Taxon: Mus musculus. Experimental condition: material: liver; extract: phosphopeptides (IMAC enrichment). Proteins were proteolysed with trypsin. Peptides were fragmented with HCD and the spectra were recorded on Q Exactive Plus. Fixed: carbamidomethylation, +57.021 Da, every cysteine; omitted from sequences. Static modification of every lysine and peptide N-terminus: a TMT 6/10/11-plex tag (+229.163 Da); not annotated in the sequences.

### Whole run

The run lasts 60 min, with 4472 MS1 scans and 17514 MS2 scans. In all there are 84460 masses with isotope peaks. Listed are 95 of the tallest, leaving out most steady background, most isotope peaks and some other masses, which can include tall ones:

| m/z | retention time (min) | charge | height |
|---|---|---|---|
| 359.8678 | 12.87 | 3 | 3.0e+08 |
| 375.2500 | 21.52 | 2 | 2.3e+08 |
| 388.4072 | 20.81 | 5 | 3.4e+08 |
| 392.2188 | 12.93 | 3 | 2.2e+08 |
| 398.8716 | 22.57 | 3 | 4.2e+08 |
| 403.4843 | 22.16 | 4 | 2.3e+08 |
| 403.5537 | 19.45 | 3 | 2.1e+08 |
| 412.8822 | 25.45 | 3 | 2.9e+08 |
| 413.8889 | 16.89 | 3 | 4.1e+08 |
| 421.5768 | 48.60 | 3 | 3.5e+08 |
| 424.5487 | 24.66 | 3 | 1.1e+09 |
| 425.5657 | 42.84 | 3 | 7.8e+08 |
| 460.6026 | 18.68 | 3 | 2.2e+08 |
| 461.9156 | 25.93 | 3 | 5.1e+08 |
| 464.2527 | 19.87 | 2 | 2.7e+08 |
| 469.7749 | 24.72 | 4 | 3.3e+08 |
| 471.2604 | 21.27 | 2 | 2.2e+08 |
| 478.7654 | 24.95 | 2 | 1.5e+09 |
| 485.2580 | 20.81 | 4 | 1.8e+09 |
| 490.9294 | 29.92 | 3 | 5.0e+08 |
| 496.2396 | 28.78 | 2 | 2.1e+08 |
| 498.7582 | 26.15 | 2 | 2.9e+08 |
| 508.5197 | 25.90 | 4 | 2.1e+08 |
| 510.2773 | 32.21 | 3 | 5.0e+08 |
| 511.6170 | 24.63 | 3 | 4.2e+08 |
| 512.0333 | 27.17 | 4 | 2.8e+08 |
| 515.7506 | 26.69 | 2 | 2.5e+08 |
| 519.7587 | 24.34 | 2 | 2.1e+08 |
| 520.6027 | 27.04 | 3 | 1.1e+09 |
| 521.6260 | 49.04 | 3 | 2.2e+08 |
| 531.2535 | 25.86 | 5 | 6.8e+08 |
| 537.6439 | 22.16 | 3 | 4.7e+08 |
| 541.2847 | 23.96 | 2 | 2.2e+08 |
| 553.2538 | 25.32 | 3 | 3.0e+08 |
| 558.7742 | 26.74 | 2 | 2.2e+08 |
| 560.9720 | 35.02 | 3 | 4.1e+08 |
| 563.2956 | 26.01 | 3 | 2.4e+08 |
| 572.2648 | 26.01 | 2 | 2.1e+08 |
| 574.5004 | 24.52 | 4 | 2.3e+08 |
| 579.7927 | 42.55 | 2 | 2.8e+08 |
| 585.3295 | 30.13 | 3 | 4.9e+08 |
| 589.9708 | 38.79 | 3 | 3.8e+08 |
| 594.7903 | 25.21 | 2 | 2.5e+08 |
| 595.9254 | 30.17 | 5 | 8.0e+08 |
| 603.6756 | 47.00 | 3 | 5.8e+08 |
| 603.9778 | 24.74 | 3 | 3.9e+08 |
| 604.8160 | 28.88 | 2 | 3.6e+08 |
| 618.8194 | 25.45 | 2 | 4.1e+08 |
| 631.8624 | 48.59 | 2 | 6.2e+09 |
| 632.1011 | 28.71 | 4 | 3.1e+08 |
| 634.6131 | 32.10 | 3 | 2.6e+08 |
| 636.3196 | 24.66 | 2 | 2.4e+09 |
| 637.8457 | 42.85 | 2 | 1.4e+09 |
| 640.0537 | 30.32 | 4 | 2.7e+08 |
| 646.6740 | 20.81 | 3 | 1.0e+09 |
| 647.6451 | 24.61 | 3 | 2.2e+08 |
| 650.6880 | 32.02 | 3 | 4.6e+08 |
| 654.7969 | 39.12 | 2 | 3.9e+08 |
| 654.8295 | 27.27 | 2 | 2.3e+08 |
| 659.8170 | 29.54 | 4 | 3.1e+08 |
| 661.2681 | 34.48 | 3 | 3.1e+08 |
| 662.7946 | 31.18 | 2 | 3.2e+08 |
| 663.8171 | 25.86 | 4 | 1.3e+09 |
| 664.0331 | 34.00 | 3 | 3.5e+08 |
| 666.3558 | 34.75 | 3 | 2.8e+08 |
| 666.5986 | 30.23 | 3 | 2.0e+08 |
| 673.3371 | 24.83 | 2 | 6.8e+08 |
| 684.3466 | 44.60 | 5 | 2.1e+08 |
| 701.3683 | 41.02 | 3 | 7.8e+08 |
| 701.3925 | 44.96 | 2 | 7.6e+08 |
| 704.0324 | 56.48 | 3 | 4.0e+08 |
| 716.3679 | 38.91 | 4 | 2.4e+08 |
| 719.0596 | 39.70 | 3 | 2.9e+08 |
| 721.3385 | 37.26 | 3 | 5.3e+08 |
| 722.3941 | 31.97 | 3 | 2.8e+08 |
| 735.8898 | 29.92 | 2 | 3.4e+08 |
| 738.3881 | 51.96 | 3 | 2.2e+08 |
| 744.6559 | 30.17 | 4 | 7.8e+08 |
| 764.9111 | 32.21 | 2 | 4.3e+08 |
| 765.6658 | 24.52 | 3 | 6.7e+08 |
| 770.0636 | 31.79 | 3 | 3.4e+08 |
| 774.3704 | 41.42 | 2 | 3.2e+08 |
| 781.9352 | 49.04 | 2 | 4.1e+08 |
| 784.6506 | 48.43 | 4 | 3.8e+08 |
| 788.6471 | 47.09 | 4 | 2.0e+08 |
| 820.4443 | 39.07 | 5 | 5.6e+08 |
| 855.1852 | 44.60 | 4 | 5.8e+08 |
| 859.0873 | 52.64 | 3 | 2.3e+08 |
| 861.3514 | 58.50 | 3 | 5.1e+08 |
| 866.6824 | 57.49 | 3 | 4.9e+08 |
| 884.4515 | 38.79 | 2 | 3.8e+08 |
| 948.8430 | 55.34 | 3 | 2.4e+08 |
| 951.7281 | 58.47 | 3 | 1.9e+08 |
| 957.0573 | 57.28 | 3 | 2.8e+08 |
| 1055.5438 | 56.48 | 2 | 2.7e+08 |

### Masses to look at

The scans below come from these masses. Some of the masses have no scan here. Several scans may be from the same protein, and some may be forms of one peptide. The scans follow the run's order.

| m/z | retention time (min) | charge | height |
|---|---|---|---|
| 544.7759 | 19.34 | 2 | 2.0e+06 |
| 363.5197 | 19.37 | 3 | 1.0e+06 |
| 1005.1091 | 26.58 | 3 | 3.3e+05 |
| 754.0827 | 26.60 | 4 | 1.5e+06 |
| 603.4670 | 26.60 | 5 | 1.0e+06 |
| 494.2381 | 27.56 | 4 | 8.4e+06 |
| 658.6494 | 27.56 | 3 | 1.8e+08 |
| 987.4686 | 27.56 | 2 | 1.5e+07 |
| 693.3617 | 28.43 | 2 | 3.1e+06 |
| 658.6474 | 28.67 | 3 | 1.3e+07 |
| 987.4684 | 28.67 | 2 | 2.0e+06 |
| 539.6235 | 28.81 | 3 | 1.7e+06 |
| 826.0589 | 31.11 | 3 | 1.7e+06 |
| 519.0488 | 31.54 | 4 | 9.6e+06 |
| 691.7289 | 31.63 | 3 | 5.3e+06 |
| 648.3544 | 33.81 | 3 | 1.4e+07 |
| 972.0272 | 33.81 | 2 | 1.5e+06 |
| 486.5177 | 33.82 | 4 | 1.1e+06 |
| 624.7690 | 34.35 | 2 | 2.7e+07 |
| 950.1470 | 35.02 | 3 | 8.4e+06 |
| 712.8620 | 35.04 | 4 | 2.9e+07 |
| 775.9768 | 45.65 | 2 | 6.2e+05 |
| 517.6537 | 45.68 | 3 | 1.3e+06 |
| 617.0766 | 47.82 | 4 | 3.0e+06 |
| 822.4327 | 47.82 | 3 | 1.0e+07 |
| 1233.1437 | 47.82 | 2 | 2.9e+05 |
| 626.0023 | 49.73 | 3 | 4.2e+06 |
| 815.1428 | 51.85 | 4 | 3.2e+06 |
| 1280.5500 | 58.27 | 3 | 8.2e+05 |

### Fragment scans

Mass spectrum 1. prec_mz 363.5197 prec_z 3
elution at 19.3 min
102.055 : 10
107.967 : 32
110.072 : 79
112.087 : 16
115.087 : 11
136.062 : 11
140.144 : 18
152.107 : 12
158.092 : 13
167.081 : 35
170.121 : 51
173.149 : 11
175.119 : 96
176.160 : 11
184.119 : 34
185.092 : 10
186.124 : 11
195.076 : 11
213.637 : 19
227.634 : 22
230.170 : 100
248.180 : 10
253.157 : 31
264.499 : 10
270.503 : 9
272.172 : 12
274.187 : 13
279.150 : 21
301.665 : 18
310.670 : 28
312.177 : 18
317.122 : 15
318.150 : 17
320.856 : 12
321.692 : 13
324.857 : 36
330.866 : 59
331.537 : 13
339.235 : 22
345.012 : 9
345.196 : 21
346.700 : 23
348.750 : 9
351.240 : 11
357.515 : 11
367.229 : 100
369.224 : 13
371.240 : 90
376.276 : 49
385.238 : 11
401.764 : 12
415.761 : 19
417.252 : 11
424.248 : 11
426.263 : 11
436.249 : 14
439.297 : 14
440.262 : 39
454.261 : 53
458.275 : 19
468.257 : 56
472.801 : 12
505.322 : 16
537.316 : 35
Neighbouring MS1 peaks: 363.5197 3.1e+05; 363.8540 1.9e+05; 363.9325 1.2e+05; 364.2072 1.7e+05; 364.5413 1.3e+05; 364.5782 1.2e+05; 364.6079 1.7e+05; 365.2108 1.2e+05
Peak annotations: y1 175.119; y2 274.187; y3 371.240; y3++ 186.124; y5++ 318.150; b1 367.229; b1++ 184.119; b2 454.261; b2++ 227.634; y1-NH3 158.092; y4-H3PO4 440.262; y5-H3PO4 537.316; b2-H2O 436.249; b4-H3PO4++ 310.670; a1 339.235; a2 426.263; precursor-H2O+++ 357.515; internal SP-H2O 167.081; internal SP 185.092; immonium H 110.072; immonium R-NH3 112.087; cleaved tag 230.170
Candidate sequences:
  HSPS(ph)PVR: high
Protein: Titin (Ttn, A2ASS6)

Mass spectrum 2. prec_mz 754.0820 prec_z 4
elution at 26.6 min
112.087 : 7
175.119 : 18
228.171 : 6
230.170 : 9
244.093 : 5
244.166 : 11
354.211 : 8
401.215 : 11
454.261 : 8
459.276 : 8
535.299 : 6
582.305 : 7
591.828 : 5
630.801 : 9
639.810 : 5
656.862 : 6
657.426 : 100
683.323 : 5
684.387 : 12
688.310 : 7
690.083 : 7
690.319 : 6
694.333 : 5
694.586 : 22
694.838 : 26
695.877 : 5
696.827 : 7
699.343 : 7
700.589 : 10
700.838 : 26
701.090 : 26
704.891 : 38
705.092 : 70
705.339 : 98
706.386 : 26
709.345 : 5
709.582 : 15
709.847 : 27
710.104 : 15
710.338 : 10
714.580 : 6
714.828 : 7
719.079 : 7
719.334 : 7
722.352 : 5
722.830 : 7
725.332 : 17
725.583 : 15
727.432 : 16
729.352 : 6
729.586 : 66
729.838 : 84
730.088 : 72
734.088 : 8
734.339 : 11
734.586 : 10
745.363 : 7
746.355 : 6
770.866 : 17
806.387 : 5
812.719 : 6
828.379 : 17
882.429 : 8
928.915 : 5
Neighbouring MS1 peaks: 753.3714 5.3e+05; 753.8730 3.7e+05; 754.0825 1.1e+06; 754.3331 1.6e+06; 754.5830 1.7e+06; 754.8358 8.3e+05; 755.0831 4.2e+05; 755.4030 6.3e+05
Peak annotations: y1 175.119; y3 401.215; b2 454.261; b4++ 354.211; b11++ 770.866; b12++ 828.379; y10-H3PO4++ 630.801; y11-H3PO4++ 688.310; precursor-H3PO4++++ 729.586; immonium R-NH3 112.087; cleaved tag 230.170; precursor-H3PO4++++ isotope 729.838; precursor-H3PO4++++ 2nd isotope 730.088
Candidate sequences:
  SHPRPAEEYEDDAERRS(ph)PT(ph)PER: fairly high
Protein: Titin (Ttn, A2ASS6)

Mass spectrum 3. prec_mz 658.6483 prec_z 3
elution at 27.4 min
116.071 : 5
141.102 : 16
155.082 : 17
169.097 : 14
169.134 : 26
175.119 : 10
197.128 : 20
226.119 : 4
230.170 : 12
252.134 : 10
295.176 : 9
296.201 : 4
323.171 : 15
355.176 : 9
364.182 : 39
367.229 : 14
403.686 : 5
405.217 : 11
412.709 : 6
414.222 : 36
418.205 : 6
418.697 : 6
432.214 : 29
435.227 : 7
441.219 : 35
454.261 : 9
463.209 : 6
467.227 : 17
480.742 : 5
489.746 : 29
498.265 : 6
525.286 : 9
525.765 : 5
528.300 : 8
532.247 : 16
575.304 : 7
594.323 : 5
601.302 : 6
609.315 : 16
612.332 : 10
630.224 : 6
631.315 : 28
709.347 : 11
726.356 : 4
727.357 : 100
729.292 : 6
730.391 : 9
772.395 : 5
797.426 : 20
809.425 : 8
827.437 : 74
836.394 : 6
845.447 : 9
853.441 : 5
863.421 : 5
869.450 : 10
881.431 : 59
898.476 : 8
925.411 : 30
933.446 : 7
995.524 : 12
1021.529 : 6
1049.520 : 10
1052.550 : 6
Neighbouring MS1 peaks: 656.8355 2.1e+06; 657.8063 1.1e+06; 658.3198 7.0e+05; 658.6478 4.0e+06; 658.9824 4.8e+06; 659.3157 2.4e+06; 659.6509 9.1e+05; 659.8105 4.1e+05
Peak annotations: y1 175.119; y5 630.224; y6 729.292; y8 925.411; y8++ 463.209; b1 367.229; b2 454.261; b4 612.332; b5 727.357; b5++ 364.182; b6++ 412.709; b7 881.431; b7++ 441.219; b8++ 489.746; b9 1049.520; y4-H3PO4 418.205; y5-H3PO4 532.247; y6-H3PO4 631.315; y8-H3PO4 827.437; y8-H3PO4++ 414.222; y9-H3PO4 898.476; y10-H3PO4 995.524; y10-H3PO4++ 498.265; y11-H3PO4 1052.550; y12-H3PO4++ 575.304; b4-H2O 594.323; b5-H2O 709.347; b5-H2O++ 355.176; b7-H2O 863.421; b7-H2O++ 432.214; b8-H2O++ 480.742; a7 853.441; a9 1021.529; internal PA-CO 141.102; internal PG 155.082; internal PA 169.097; internal PV-CO 169.134; internal PV 197.128; internal GPA 226.119; internal PGP 252.134; internal PGPA 323.171; cleaved tag 230.170
Candidate sequences:
  HSASDPGPAPVVNSS(ph)SR: very low
  HSASDPGPAPVVNSSS(ph)R: very low
  HSASDPGPAPVVNS(ph)SSR: very low
Protein: Transport and Golgi organization protein 1 homolog (Mia3, Q8BI84)

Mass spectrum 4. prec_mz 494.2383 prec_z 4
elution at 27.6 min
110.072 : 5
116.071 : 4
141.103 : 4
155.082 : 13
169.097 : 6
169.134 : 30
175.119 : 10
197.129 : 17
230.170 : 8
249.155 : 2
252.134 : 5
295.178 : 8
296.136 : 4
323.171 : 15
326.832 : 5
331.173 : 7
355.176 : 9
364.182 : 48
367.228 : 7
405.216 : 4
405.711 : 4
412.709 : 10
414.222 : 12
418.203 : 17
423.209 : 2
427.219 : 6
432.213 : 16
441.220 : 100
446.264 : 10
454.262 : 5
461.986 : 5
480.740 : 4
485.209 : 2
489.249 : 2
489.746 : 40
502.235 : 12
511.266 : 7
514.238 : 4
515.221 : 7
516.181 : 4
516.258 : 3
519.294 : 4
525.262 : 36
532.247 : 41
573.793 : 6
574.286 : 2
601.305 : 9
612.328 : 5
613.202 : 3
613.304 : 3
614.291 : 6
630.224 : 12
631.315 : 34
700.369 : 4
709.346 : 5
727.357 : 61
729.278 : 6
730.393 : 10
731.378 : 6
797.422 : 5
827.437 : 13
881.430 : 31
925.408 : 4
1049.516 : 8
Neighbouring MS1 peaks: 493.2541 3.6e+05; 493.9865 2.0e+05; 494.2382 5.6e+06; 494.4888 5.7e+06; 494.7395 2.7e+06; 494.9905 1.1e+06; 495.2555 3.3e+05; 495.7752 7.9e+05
Peak annotations: y1 175.119; y4 516.181; y5 630.224; y8 925.408; b1 367.228; b2 454.262; b4 612.328; b5 727.357; b5++ 364.182; b6++ 412.709; b7 881.430; b7++ 441.220; b8++ 489.746; b9 1049.516; b9++ 525.262; b10++ 573.793; y3-H3PO4 331.173; y4-H3PO4 418.203; y5-H3PO4 532.247; y5-NH3 613.202; y6-H3PO4 631.315; y8-H3PO4 827.437; y8-H3PO4++ 414.222; b5-H2O 709.346; b5-H2O++ 355.176; b7-H2O++ 432.213; b8-H2O++ 480.740; b9-H2O++ 516.258; internal PA-CO 141.103; internal PG 155.082; internal PA 169.097; internal PV-CO 169.134; internal PV 197.129; internal PGP 252.134; internal PGPA 323.171; internal PGPAPV 519.294; immonium H 110.072; cleaved tag 230.170
Candidate sequences:
  HSASDPGPAPVVNSSS(ph)R: low
  HSASDPGPAPVVNSS(ph)SR: very low
  HSASDPGPAPVVNS(ph)SSR: very low
Protein: Transport and Golgi organization protein 1 homolog (Mia3, Q8BI84)

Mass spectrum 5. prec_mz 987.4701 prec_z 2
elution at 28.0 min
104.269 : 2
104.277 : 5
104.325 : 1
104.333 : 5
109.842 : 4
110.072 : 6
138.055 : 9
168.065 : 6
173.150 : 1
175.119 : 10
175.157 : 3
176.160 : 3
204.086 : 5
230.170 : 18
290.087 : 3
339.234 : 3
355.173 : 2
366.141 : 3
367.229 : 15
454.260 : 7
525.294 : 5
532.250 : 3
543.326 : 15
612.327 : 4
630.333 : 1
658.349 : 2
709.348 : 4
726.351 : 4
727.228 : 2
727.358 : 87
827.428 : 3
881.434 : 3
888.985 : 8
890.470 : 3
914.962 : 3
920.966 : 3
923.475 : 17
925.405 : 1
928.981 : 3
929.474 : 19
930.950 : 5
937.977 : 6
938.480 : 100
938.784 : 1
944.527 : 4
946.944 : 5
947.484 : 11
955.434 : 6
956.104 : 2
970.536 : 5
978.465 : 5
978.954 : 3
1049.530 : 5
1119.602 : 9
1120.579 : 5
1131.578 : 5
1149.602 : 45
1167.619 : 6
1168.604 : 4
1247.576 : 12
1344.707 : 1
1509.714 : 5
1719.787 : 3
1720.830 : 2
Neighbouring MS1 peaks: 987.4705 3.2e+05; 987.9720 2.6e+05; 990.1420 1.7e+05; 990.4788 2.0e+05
Peak annotations: y1 175.119; y8 925.405; y12 1247.576; b1 367.229; b2 454.260; b3 525.294; b4 612.327; b5 727.358; b7 881.434; b8 978.465; b9 1049.530; b12 1344.707; y5-H3PO4 532.250; y8-H3PO4 827.428; y12-H3PO4 1149.602; y16-H3PO4 1509.714; b5-H2O 709.348; a1 339.234; precursor-H3PO4++ 938.480; precursor-NH3++ 978.954; immonium H 110.072; cleaved tag 230.170
Candidate sequences:
  HSASDPGPAPVVNS(ph)SSR: very low
  HSASDPGPAPVVNSSS(ph)R: very low
  HSASDPGPAPVVNSS(ph)SR: very low
Protein: Transport and Golgi organization protein 1 homolog (Mia3, Q8BI84)

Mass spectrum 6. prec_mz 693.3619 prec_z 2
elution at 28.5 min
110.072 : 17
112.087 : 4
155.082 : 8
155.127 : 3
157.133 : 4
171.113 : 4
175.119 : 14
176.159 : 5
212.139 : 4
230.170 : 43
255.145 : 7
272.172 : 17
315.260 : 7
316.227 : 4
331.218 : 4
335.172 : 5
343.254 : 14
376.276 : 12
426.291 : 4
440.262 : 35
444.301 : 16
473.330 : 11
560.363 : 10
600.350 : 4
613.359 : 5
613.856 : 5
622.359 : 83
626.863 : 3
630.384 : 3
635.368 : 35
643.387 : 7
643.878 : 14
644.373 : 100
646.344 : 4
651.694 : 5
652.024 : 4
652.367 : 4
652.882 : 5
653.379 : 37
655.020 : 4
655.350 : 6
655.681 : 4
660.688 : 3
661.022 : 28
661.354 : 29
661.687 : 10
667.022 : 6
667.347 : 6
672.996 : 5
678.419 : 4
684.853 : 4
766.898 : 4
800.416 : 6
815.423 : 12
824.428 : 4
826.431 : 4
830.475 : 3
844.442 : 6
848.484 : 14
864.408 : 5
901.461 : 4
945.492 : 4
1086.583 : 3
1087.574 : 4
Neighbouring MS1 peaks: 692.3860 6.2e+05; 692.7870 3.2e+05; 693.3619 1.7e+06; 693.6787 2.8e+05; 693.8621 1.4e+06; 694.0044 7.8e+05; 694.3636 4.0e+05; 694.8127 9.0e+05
Peak annotations: y1 175.119; y2 272.172; y4 440.262; b1 343.254; b2 444.301; b4 678.419; y2-NH3 255.145; y8-H3PO4 844.442; y9-H3PO4 945.492; b2-H2O 426.291; b6-H3PO4 848.484; a1 315.260; precursor-H3PO4++ 644.373; precursor-NH3++ 684.853; immonium H 110.072; immonium R-NH3 112.087; cleaved tag 230.170
Candidate sequences:
  ITPHT(ph)SPAPR: low
  ITPHTS(ph)PAPR: low
Protein: PAN2-PAN3 deadenylation complex subunit Pan3 (Pan3, Q640Q5)

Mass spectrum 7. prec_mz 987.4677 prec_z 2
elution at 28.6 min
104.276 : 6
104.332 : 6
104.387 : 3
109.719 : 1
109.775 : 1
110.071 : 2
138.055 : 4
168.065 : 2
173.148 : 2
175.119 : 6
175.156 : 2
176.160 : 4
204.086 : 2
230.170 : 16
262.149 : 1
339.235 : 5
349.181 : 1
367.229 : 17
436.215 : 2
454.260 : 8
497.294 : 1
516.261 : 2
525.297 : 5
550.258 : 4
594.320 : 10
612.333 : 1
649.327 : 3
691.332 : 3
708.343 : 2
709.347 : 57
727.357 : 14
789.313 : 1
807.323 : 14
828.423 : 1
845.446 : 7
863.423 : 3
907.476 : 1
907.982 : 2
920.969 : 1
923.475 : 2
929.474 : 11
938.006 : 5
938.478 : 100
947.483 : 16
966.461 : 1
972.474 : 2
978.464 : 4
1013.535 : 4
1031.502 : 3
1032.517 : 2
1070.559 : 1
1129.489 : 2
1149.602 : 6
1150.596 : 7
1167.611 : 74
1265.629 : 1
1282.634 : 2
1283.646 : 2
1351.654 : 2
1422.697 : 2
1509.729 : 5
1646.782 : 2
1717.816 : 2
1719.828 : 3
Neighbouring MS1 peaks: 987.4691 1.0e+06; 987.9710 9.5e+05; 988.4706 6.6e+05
Peak annotations: y1 175.119; y2 262.149; y3 349.181; y4 436.215; y5 550.258; y6 649.327; y8 845.446; y10 1013.535; y11 1070.559; y12 1167.611; y13 1282.634; b1 367.229; b2 454.260; b3 525.297; b5 807.323; b9 1129.489; y8-NH3 828.423; y12-H2O 1149.602; y14-H3PO4 1351.654; y15-H3PO4 1422.697; y16-H3PO4 1509.729; b4-H3PO4 594.320; b5-H3PO4 709.347; b5-H2O 789.313; b7-H3PO4 863.423; b9-H3PO4 1031.502; b9-H3PO4++ 516.261; a1 339.235; precursor-H3PO4++ 938.478; precursor-H2O++ 978.464; immonium H 110.071; cleaved tag 230.170; y12-H2O isotope 1150.596; y13 isotope 1283.646
Candidate sequences:
  HSAS(ph)DPGPAPVVNSSSR: high
Protein: Transport and Golgi organization protein 1 homolog (Mia3, Q8BI84)

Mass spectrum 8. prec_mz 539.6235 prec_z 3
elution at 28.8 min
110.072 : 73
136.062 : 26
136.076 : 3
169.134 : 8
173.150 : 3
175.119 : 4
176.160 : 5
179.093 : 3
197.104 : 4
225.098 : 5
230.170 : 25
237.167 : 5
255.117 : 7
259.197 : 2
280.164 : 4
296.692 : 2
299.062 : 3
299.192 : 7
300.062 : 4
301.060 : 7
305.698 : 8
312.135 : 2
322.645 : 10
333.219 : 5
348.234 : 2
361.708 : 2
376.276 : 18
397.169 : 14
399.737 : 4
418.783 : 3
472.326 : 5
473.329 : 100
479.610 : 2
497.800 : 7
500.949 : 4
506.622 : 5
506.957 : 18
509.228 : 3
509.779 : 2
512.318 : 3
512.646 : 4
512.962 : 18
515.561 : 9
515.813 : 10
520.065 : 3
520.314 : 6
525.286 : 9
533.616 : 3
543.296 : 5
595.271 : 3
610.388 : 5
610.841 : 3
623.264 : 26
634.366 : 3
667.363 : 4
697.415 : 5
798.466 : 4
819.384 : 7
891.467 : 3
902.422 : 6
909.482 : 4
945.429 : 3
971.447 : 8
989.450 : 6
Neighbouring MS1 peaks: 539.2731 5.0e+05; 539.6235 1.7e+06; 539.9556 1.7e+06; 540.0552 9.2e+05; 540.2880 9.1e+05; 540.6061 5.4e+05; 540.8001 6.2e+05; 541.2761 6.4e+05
Peak annotations: y1 376.276; y2 473.329; y2++ 237.167; y3 610.388; y3++ 305.698; y4 697.415; y5 798.466; y5++ 399.737; y7++ 497.800; y9++ 610.841; b1 397.169; b3 623.264; b5 819.384; b3-H3PO4 525.286; b6-H2O 902.422; b7-H3PO4 909.482; b7-H2O 989.450; a3 595.271; precursor-H3PO4+++ 506.957; precursor-H2O+++ 533.616; internal SH-CO 197.104; internal SH 225.098; immonium H 110.072; cleaved tag 230.170
Candidate sequences:
  S(ph)PEPVTSHPK: fairly high
Protein: Titin (Ttn, A2ASS6)

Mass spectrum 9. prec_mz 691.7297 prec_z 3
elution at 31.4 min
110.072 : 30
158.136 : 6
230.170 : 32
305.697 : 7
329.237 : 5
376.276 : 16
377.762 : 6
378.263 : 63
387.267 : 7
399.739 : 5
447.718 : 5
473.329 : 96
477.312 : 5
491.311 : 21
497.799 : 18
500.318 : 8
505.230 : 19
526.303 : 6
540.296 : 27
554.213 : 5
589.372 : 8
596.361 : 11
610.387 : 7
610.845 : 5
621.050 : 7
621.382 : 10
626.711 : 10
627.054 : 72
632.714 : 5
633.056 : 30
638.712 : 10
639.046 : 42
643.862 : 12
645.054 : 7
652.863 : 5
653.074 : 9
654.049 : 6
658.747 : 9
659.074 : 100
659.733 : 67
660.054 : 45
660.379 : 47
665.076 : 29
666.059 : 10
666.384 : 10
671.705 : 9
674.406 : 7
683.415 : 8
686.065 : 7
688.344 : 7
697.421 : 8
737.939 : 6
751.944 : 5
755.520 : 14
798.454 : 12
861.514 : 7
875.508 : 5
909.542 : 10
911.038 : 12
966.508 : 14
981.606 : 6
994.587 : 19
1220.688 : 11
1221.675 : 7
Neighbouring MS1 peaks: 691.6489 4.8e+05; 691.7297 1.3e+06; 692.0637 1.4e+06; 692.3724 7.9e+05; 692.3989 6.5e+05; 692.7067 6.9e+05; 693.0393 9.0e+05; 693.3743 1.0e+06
Compared with scan 8, this peptide measures about 456.32 Da heavier. The peaks in common include that scan's y1, y2, y3, y3++, y4, y5++, y7++ and y9++.
Peak annotations: y1 376.276; y2 473.329; y3 610.387; y3++ 305.697; y4 697.421; y5++ 399.739; y7 994.587; y7++ 497.799; y9 1220.688; y9++ 610.845; b1 329.237; b5++ 540.296; b3-H3PO4 755.520; b3-H3PO4++ 378.263; b5-H3PO4 981.606; b5-H3PO4++ 491.311; b7-H3PO4++ 589.372; b9-H3PO4++ 683.415; b10-H3PO4++ 751.944; precursor-H3PO4+++ 659.074; immonium H 110.072; cleaved tag 230.170
Candidate sequences:
  VKS(ph)PEPVTSHPK: high
Protein: Titin (Ttn, A2ASS6)

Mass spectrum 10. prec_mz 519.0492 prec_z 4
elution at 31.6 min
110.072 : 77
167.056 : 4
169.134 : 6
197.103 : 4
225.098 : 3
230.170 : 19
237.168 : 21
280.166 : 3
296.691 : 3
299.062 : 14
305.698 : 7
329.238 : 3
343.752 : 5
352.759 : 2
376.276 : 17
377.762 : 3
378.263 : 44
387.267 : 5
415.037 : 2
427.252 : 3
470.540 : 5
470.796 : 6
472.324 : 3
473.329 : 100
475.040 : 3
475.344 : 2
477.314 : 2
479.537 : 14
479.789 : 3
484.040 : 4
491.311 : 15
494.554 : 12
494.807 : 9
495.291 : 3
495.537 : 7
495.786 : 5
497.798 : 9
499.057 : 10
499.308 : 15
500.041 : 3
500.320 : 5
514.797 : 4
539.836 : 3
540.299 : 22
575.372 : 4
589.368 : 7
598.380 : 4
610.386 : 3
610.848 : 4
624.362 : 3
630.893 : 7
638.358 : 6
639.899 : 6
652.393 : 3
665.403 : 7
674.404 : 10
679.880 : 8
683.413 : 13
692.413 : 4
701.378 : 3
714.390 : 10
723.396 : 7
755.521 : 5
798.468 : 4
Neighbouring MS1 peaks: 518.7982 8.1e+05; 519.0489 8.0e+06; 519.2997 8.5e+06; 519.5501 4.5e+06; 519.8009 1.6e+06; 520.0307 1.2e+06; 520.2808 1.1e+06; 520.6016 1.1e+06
Same neutral mass as scan 9, at another charge and at about the same time. Shared peaks include that scan's b1, b5++, y1, y2, y3, y3++, y7++ and y9++.
Peak annotations: y1 376.276; y2 473.329; y2++ 237.168; y3 610.386; y3++ 305.698; y5 798.468; y7++ 497.798; y9++ 610.848; b1 329.238; b2++ 343.752; b3++ 427.252; b5++ 540.299; b7++ 638.358; b3-H3PO4 755.521; b3-H3PO4++ 378.263; b5-H3PO4++ 491.311; b6-H3PO4++ 539.836; b7-H3PO4++ 589.368; b8-H3PO4++ 639.899; b8-H2O++ 679.880; b9-H3PO4++ 683.413; b9-H2O++ 723.396; precursor-H3PO4++++ 494.554; precursor-NH3++++ 514.797; internal SH-CO 197.103; internal SH 225.098; immonium H 110.072; cleaved tag 230.170; precursor-H3PO4++++ isotope 494.807
Candidate sequences:
  VKS(ph)PEPVTSHPK: high
Protein: Titin (Ttn, A2ASS6)

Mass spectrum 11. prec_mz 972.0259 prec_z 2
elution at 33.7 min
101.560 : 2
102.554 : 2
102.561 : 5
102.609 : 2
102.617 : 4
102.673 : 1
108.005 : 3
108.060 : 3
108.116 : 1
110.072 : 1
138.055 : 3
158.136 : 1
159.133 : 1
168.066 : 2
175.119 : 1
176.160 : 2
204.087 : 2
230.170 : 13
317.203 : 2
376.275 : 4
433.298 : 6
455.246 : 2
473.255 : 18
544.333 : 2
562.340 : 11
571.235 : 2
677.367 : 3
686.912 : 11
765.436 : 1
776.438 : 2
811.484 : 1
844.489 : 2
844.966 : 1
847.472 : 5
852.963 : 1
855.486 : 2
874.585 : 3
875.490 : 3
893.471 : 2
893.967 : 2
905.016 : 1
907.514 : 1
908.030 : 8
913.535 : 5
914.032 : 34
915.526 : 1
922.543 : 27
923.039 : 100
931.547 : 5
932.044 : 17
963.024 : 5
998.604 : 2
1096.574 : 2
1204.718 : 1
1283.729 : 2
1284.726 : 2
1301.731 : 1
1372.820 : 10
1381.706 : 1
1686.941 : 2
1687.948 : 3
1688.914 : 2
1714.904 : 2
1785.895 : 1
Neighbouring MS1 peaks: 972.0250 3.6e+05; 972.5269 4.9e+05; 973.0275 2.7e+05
Peak annotations: y1 376.275; y2 433.298; y3 562.340; y4 677.367; y5 776.438; y6 847.472; y7 1204.718; y9 1372.820; y9++ 686.912; b1 317.203; b3 571.235; b6 1096.574; b9 1381.706; y3-H2O 544.333; b3-H3PO4 473.255; b6-H3PO4 998.604; b9-H3PO4 1283.729; precursor-H3PO4++ 923.039; precursor-H2O++ 963.024; internal PAKAVD 811.484; cleaved tag 230.170; b9-H3PO4 isotope 1284.726
Candidate sequences:
  SSS(ph)PAKAVDEGK: fairly high
  SS(ph)SPAKAVDEGK: very low
Protein: Transport and Golgi organization protein 1 homolog (Mia3, Q8BI84)

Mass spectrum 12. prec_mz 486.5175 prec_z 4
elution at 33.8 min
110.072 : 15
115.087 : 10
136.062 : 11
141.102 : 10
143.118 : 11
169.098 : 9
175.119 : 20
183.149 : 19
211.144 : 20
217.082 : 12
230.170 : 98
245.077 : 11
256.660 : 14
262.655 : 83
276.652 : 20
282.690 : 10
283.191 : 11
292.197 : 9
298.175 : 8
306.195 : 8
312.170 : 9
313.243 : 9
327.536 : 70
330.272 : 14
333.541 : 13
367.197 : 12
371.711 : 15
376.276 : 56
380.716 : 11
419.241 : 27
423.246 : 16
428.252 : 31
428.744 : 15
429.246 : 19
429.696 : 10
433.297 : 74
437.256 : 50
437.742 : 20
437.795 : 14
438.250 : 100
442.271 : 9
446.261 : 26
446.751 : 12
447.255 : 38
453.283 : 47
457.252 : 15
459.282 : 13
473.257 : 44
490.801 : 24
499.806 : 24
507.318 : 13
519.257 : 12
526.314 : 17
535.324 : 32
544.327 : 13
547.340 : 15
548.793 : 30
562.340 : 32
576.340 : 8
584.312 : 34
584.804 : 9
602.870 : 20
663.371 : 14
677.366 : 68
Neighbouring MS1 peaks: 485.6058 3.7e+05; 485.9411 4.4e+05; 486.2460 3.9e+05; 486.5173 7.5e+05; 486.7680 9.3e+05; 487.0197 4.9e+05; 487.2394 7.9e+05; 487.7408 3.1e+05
The same neutral mass as scan 11, at another charge and at about the same time. Recurring here: scan 11's y1, y2, y3 and y4.
Peak annotations: y1 376.276; y2 433.297; y3 562.340; y4 677.366; y7++ 602.870; b6++ 548.793; b7++ 584.312; y3-H2O 544.327; b3-H3PO4 473.257; b6-H3PO4++ 499.806; b7-H3PO4++ 535.324; cleaved tag 230.170
Candidate sequences:
  SSS(ph)PAKAVDEGK: low
  SS(ph)SPAKAVDEGK: very low
  S(ph)SSPAKAVDEGK: very low
Protein: Transport and Golgi organization protein 1 homolog (Mia3, Q8BI84)

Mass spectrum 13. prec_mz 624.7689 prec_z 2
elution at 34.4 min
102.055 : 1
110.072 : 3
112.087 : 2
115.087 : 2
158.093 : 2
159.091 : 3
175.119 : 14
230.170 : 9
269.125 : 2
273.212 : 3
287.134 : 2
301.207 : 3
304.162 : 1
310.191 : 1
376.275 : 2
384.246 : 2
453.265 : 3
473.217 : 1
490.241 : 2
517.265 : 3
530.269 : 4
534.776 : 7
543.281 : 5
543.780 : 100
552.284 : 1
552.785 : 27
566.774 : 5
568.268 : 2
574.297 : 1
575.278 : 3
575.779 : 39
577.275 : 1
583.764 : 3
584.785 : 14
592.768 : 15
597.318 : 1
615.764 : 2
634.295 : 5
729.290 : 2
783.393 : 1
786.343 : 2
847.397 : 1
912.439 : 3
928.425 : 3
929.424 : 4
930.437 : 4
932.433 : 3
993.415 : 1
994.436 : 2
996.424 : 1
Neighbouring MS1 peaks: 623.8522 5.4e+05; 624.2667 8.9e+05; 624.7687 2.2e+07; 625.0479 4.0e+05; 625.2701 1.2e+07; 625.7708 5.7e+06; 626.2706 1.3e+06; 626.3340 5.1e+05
Peak annotations: y1 175.119; y2 304.162; y3 490.241; y4 577.275; y5 634.295; b1 301.207; y1-NH3 158.093; y2-NH3 287.134; y3-NH3 473.217; b2-CH4SO 384.246; b3-H3PO4 517.265; b6-H3PO4 847.397; a1 273.212; precursor-H3PO4++ 575.779; precursor-CH4SO++ 592.768; precursor-H2O++ 615.764; immonium E 102.055; immonium R-NH3 112.087; immonium W 159.091; cleaved tag 230.170
Candidate sequences:
  AM(ox)S(ph)GSWER: high
Protein: Reticulophagy regulator 3 (Retreg3, Q9CQV4)

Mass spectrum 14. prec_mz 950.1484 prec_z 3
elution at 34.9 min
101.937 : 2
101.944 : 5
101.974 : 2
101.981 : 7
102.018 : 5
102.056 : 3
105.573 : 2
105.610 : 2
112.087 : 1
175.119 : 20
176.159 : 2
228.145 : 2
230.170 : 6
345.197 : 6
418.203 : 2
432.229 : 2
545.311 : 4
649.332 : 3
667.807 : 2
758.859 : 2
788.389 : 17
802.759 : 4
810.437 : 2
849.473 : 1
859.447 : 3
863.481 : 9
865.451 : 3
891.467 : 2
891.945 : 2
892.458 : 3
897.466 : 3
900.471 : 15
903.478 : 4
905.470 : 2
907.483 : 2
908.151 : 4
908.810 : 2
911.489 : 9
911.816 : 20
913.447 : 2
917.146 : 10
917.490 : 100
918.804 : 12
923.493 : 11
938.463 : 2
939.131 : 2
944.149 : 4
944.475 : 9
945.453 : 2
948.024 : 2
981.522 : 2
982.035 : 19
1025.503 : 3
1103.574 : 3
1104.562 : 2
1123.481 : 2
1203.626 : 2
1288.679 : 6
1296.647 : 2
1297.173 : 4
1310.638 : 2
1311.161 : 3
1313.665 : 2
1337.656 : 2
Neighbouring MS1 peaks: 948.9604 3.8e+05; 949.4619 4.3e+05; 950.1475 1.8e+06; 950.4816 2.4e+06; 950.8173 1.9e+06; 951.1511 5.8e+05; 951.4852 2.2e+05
Peak annotations: y1 175.119; y3 418.203; y7 788.389; y10 1123.481; b1 345.197; b2 432.229; b3 545.311; b10++ 649.332; b12++ 863.481; b21++ 1337.656; y10-H3PO4 1025.503; y19-H3PO4++ 1103.574; y21-H3PO4++ 1203.626; b15-H3PO4++ 982.035; b21-H3PO4++ 1288.679; precursor-H3PO4+++ 917.490; precursor-H2O+++ 944.149; precursor-NH3+++ 944.475; immonium E 102.056; immonium R-NH3 112.087; cleaved tag 230.170
Candidate sequences:
  DSLPSGPREEAKPAS(ph)PSSVQDR: fairly high
Protein: Transport and Golgi organization protein 1 homolog (Mia3, Q8BI84)

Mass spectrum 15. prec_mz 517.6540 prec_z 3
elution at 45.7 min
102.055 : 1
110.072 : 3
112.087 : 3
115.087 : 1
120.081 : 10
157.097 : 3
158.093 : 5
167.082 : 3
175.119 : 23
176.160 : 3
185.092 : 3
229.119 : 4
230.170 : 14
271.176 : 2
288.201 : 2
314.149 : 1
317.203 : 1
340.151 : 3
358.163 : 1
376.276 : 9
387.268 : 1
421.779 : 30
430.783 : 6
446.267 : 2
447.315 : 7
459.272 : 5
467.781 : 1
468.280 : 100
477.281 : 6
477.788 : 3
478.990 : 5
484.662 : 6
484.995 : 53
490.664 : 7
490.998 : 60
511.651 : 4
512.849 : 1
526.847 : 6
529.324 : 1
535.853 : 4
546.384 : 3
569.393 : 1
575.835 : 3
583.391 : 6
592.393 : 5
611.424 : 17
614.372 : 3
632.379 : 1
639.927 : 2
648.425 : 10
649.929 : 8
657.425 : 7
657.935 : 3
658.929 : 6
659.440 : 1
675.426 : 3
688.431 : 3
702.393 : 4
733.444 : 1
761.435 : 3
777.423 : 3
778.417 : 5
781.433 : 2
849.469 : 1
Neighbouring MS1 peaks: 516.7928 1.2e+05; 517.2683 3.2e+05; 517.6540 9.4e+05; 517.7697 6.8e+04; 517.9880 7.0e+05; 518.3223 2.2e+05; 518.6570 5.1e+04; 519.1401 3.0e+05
Peak annotations: y1 175.119; y2 288.201; y5 611.424; y6 778.417; b1 317.203; b3++ 387.268; b6++ 575.835; b7++ 632.379; y1-NH3 158.093; y2-NH3 271.176; b4-H3PO4++ 421.779; b6-H3PO4++ 526.847; b7-H3PO4++ 583.391; b8-H3PO4++ 639.927; precursor-H3PO4+++ 484.995; precursor-H2O+++ 511.651; immonium R-NH3 112.087; cleaved tag 230.170
Candidate sequences:
  SVKS(ph)PLLIR: high
Protein: Titin (Ttn, A2ASS6)

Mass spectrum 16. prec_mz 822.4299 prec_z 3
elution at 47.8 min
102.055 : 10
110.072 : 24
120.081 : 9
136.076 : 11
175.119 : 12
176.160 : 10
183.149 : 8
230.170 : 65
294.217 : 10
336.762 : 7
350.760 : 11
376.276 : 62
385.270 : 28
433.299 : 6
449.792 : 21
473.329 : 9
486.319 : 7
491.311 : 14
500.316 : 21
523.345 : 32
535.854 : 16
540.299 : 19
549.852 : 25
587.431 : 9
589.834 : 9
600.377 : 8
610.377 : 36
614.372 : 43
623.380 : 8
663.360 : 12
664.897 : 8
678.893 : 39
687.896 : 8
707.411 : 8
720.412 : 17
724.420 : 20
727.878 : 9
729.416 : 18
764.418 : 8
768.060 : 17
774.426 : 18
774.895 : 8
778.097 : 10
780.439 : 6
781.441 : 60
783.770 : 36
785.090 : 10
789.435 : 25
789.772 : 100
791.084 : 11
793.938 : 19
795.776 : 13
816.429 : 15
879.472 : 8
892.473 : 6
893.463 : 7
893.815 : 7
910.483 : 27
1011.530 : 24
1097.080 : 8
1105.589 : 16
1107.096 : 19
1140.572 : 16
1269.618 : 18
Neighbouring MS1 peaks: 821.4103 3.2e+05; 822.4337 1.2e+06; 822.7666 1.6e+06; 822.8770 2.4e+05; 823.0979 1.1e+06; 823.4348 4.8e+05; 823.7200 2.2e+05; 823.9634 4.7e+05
Peak annotations: y1 376.276; y2 523.345; y3 610.377; y4 724.420; y5 781.441; y6 910.483; y7 1011.530; y8 1140.572; y9 1269.618; b1 587.431; b1++ 294.217; b2++ 350.760; b7++ 663.360; b8++ 727.878; y5-NH3 764.418; y6-H2O 892.473; y6-NH3 893.463; b3-H3PO4++ 385.270; b4-H3PO4++ 449.792; b5-H3PO4++ 500.316; b5-H2O++ 540.299; b6-H3PO4++ 549.852; b6-H2O++ 589.834; b7-H3PO4++ 614.372; b8-H3PO4++ 678.893; b9-H3PO4++ 729.416; b10-H3PO4++ 793.938; b12-H3PO4++ 879.472; precursor-H3PO4+++ 789.772; precursor-H2O+++ 816.429; immonium E 102.055; immonium F 120.081; cleaved tag 230.170
Candidate sequences:
  KLS(ph)ETVEETEGNSFK: high
Protein: Titin (Ttn, A2ASS6)

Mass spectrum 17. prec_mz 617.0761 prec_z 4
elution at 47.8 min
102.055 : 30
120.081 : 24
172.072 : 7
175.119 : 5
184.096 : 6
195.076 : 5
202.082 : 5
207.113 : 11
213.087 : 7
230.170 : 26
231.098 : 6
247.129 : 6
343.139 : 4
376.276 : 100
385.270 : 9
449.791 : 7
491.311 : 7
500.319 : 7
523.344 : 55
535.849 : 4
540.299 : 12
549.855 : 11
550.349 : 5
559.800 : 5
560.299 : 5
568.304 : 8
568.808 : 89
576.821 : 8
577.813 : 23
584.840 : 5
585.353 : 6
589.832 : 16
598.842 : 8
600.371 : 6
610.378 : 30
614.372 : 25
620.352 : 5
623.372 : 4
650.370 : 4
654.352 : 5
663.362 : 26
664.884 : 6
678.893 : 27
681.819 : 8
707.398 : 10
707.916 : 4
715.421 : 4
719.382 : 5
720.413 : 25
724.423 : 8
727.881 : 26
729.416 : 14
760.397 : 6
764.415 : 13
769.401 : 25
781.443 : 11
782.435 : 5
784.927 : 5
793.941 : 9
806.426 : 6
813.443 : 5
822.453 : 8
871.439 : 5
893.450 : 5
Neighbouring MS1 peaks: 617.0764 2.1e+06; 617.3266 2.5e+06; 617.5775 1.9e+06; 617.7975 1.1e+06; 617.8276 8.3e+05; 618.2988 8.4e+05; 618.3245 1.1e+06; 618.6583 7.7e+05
Same neutral mass as scan 16, at another charge and at about the same time. Shared peaks include scan 16's b7++, b8++, y1, y2, y3, y4 and y5.
Peak annotations: y1 376.276; y2 523.344; y3 610.378; y4 724.423; y5 781.443; b6++ 598.842; b7++ 663.362; b8++ 727.881; b11++ 871.439; y4-NH3 707.398; y5-NH3 764.415; y6-NH3 893.450; b3-H3PO4++ 385.270; b4-H3PO4++ 449.791; b5-H3PO4++ 500.319; b5-H2O++ 540.299; b6-H3PO4++ 549.855; b6-H2O++ 589.832; b7-H3PO4++ 614.372; b7-H2O++ 654.352; b8-H3PO4++ 678.893; b9-H3PO4++ 729.416; b9-H2O++ 769.401; b10-H3PO4++ 793.941; b11-H3PO4++ 822.453; internal GN 172.072; internal NS 202.082; internal ET-H2O 213.087; internal ET 231.098; immonium E 102.055; immonium F 120.081; cleaved tag 230.170
Candidate sequences:
  KLS(ph)ETVEETEGNSFK: high
Protein: Titin (Ttn, A2ASS6)

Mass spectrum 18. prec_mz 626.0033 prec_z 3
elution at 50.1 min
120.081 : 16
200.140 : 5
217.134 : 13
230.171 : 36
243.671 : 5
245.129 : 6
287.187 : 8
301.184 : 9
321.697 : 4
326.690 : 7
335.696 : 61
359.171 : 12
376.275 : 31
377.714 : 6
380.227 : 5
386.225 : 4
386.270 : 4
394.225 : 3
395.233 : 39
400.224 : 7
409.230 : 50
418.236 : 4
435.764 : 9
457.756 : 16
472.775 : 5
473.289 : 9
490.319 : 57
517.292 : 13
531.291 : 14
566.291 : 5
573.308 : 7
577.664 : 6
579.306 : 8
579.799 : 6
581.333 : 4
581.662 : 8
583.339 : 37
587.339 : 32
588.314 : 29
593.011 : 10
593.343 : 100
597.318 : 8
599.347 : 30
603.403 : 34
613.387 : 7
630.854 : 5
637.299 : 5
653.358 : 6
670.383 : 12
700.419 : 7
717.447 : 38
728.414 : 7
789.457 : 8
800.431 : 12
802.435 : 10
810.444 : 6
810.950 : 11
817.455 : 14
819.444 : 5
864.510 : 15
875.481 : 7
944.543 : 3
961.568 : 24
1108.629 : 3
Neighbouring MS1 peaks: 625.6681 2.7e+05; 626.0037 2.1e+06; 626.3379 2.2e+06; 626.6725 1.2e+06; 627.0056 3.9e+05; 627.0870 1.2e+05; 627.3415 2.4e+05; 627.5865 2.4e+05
Peak annotations: y1 376.275; y2 490.319; y3 603.403; y4 717.447; y5 864.510; y6 961.568; y7 1108.629; b1 386.270; b3++ 301.184; b8++ 637.299; y2-NH3 473.289; y4-NH3 700.419; y6-NH3 944.543; y6-NH3++ 472.775; b4-H3PO4 670.383; b4-H3PO4++ 335.696; b5-H3PO4 817.455; b5-H3PO4++ 409.230; b6-H3PO4++ 457.756; b7-H3PO4++ 531.291; b8-H3PO4++ 588.314; precursor-H3PO4+++ 593.343; internal FP-CO 217.134; internal FP 245.129; internal PFN 359.171; immonium F 120.081; cleaved tag 230.171
Candidate sequences:
  RQSS(ph)FPFNLNK: fairly high
Protein: Serine/threonine-protein phosphatase 2A 56 kDa regulatory subunit (Ppp2r5d, Q7TNL5)

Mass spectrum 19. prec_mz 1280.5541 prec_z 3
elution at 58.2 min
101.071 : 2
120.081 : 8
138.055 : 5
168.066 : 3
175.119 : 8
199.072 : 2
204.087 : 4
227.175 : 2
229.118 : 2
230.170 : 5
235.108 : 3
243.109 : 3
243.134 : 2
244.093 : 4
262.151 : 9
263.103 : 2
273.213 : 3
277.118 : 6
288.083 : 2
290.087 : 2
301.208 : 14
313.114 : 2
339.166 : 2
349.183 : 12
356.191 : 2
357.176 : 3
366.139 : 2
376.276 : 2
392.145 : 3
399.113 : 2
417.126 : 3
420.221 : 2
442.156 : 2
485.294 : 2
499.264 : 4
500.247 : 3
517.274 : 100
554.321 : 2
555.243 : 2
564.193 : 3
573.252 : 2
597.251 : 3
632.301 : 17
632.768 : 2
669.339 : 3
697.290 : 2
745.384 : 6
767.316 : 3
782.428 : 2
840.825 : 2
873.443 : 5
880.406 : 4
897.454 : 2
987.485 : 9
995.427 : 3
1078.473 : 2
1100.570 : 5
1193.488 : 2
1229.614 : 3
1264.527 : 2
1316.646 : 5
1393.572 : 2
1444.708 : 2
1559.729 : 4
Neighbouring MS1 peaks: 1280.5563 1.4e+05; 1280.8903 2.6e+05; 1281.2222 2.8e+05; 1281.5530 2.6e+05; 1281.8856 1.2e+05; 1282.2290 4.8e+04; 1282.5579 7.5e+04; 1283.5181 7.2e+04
Peak annotations: y1 175.119; y2 262.151; y3 349.183; y4 420.221; y5 517.274; y6 632.301; y7 745.384; y8 873.443; y9 987.485; y10 1100.570; y11 1229.614; y12 1316.646; y13 1444.708; y14 1559.729; b1 301.208; b3 485.294; b5 767.316; b6 880.406; b7 995.427; y5-H2O 499.264; y5-NH3 500.247; b5-H3PO4 669.339; b6-H3PO4 782.428; b7-H3PO4 897.454; b8-H3PO4 1078.473; b9-H3PO4 1193.488; b10-H3PO4 1264.527; b11-H3PO4 1393.572; a1 273.213; internal LL 227.175; internal DL 229.118; internal DF-CO 235.108; internal NQ 243.109; internal EL 243.134; internal DQ 244.093; internal DF 263.103; internal FE 277.118; internal GDD 288.083; internal LNQ 356.191; internal LDQ 357.176; internal DFE 392.145; internal EGDD 417.126; immonium Q 101.071; immonium F 120.081; cleaved tag 230.170
Candidate sequences:
  APSS(ph)DLDT(ph)DAEGDDFELLDQSELNQLDPASSR: fairly high
  APS(ph)SDLDT(ph)DAEGDDFELLDQSELNQLDPASSR: very low
Protein: Reticulophagy regulator 3 (Retreg3, Q9CQV4)

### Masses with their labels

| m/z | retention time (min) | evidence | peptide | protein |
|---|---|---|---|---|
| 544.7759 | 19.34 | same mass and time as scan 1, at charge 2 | HSPS(ph)PVR | Ttn |
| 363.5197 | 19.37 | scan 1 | HSPS(ph)PVR | Ttn |
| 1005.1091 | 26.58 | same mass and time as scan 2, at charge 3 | SHPRPAEEYEDDAERRS(ph)PT(ph)PER | Ttn |
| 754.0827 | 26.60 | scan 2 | SHPRPAEEYEDDAERRS(ph)PT(ph)PER | Ttn |
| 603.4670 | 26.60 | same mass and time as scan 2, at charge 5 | SHPRPAEEYEDDAERRS(ph)PT(ph)PER | Ttn |
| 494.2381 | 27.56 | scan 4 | HSASDPGPAPVVNSSS(ph)R (site uncertain) | Mia3 |
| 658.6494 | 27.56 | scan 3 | HSASDPGPAPVVNSS(ph)SR (site uncertain) | Mia3 |
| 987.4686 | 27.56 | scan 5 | HSASDPGPAPVVNS(ph)SSR (site uncertain) | Mia3 |
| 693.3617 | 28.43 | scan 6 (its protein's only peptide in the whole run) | ITPHT(ph)SPAPR (site uncertain) | Pan3 (rests on one peptide) |
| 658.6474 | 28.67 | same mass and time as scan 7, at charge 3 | HSAS(ph)DPGPAPVVNSSSR | Mia3 |
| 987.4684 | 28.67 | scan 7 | HSAS(ph)DPGPAPVVNSSSR | Mia3 |
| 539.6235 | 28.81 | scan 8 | S(ph)PEPVTSHPK | Ttn |
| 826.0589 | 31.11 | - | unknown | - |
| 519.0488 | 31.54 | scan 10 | VKS(ph)PEPVTSHPK | Ttn |
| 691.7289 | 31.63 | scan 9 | VKS(ph)PEPVTSHPK | Ttn |
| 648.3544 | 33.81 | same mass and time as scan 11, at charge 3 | SSS(ph)PAKAVDEGK (site uncertain) | Mia3 |
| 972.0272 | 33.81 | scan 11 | SSS(ph)PAKAVDEGK (site uncertain) | Mia3 |
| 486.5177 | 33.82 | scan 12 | SSS(ph)PAKAVDEGK (site uncertain) | Mia3 |
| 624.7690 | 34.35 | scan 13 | AM(ox)S(ph)GSWER | Retreg3 |
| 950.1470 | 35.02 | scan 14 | DSLPSGPREEAKPAS(ph)PSSVQDR | Mia3 |
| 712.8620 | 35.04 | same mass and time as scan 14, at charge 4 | DSLPSGPREEAKPAS(ph)PSSVQDR | Mia3 |
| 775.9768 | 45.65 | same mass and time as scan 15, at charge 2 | SVKS(ph)PLLIR | Ttn |
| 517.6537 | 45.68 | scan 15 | SVKS(ph)PLLIR | Ttn |
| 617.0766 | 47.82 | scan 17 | KLS(ph)ETVEETEGNSFK | Ttn |
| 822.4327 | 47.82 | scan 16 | KLS(ph)ETVEETEGNSFK | Ttn |
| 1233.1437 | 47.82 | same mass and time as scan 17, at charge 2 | KLS(ph)ETVEETEGNSFK | Ttn |
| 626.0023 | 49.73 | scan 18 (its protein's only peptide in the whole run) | RQSS(ph)FPFNLNK | Ppp2r5d (rests on one peptide) |
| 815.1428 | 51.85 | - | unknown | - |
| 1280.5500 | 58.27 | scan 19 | APSS(ph)DLDT(ph)DAEGDDFELLDQSELNQLDPASSR (site uncertain) | Retreg3 |

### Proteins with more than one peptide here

- Scans 1, 2, 8, 9, 10, 15, 16 and 17: 6 peptides of Titin (Ttn, A2ASS6). These scans cover residues 287-293, 319-327, 9142-9156, 34081-34102 and 34474-34485 of its 35213 residues.
- Scans 3, 4, 5, 7, 11, 12 and 14: 3 peptides of Transport and Golgi organization protein 1 homolog (Mia3, Q8BI84). These scans cover residues 1751-1779 and 1901-1922 of its 1930 residues.
- Scans 13 and 19: 2 peptides of Reticulophagy regulator 3 (Retreg3, Q9CQV4). These scans cover residues 24-31 and 433-464 of its 466 residues.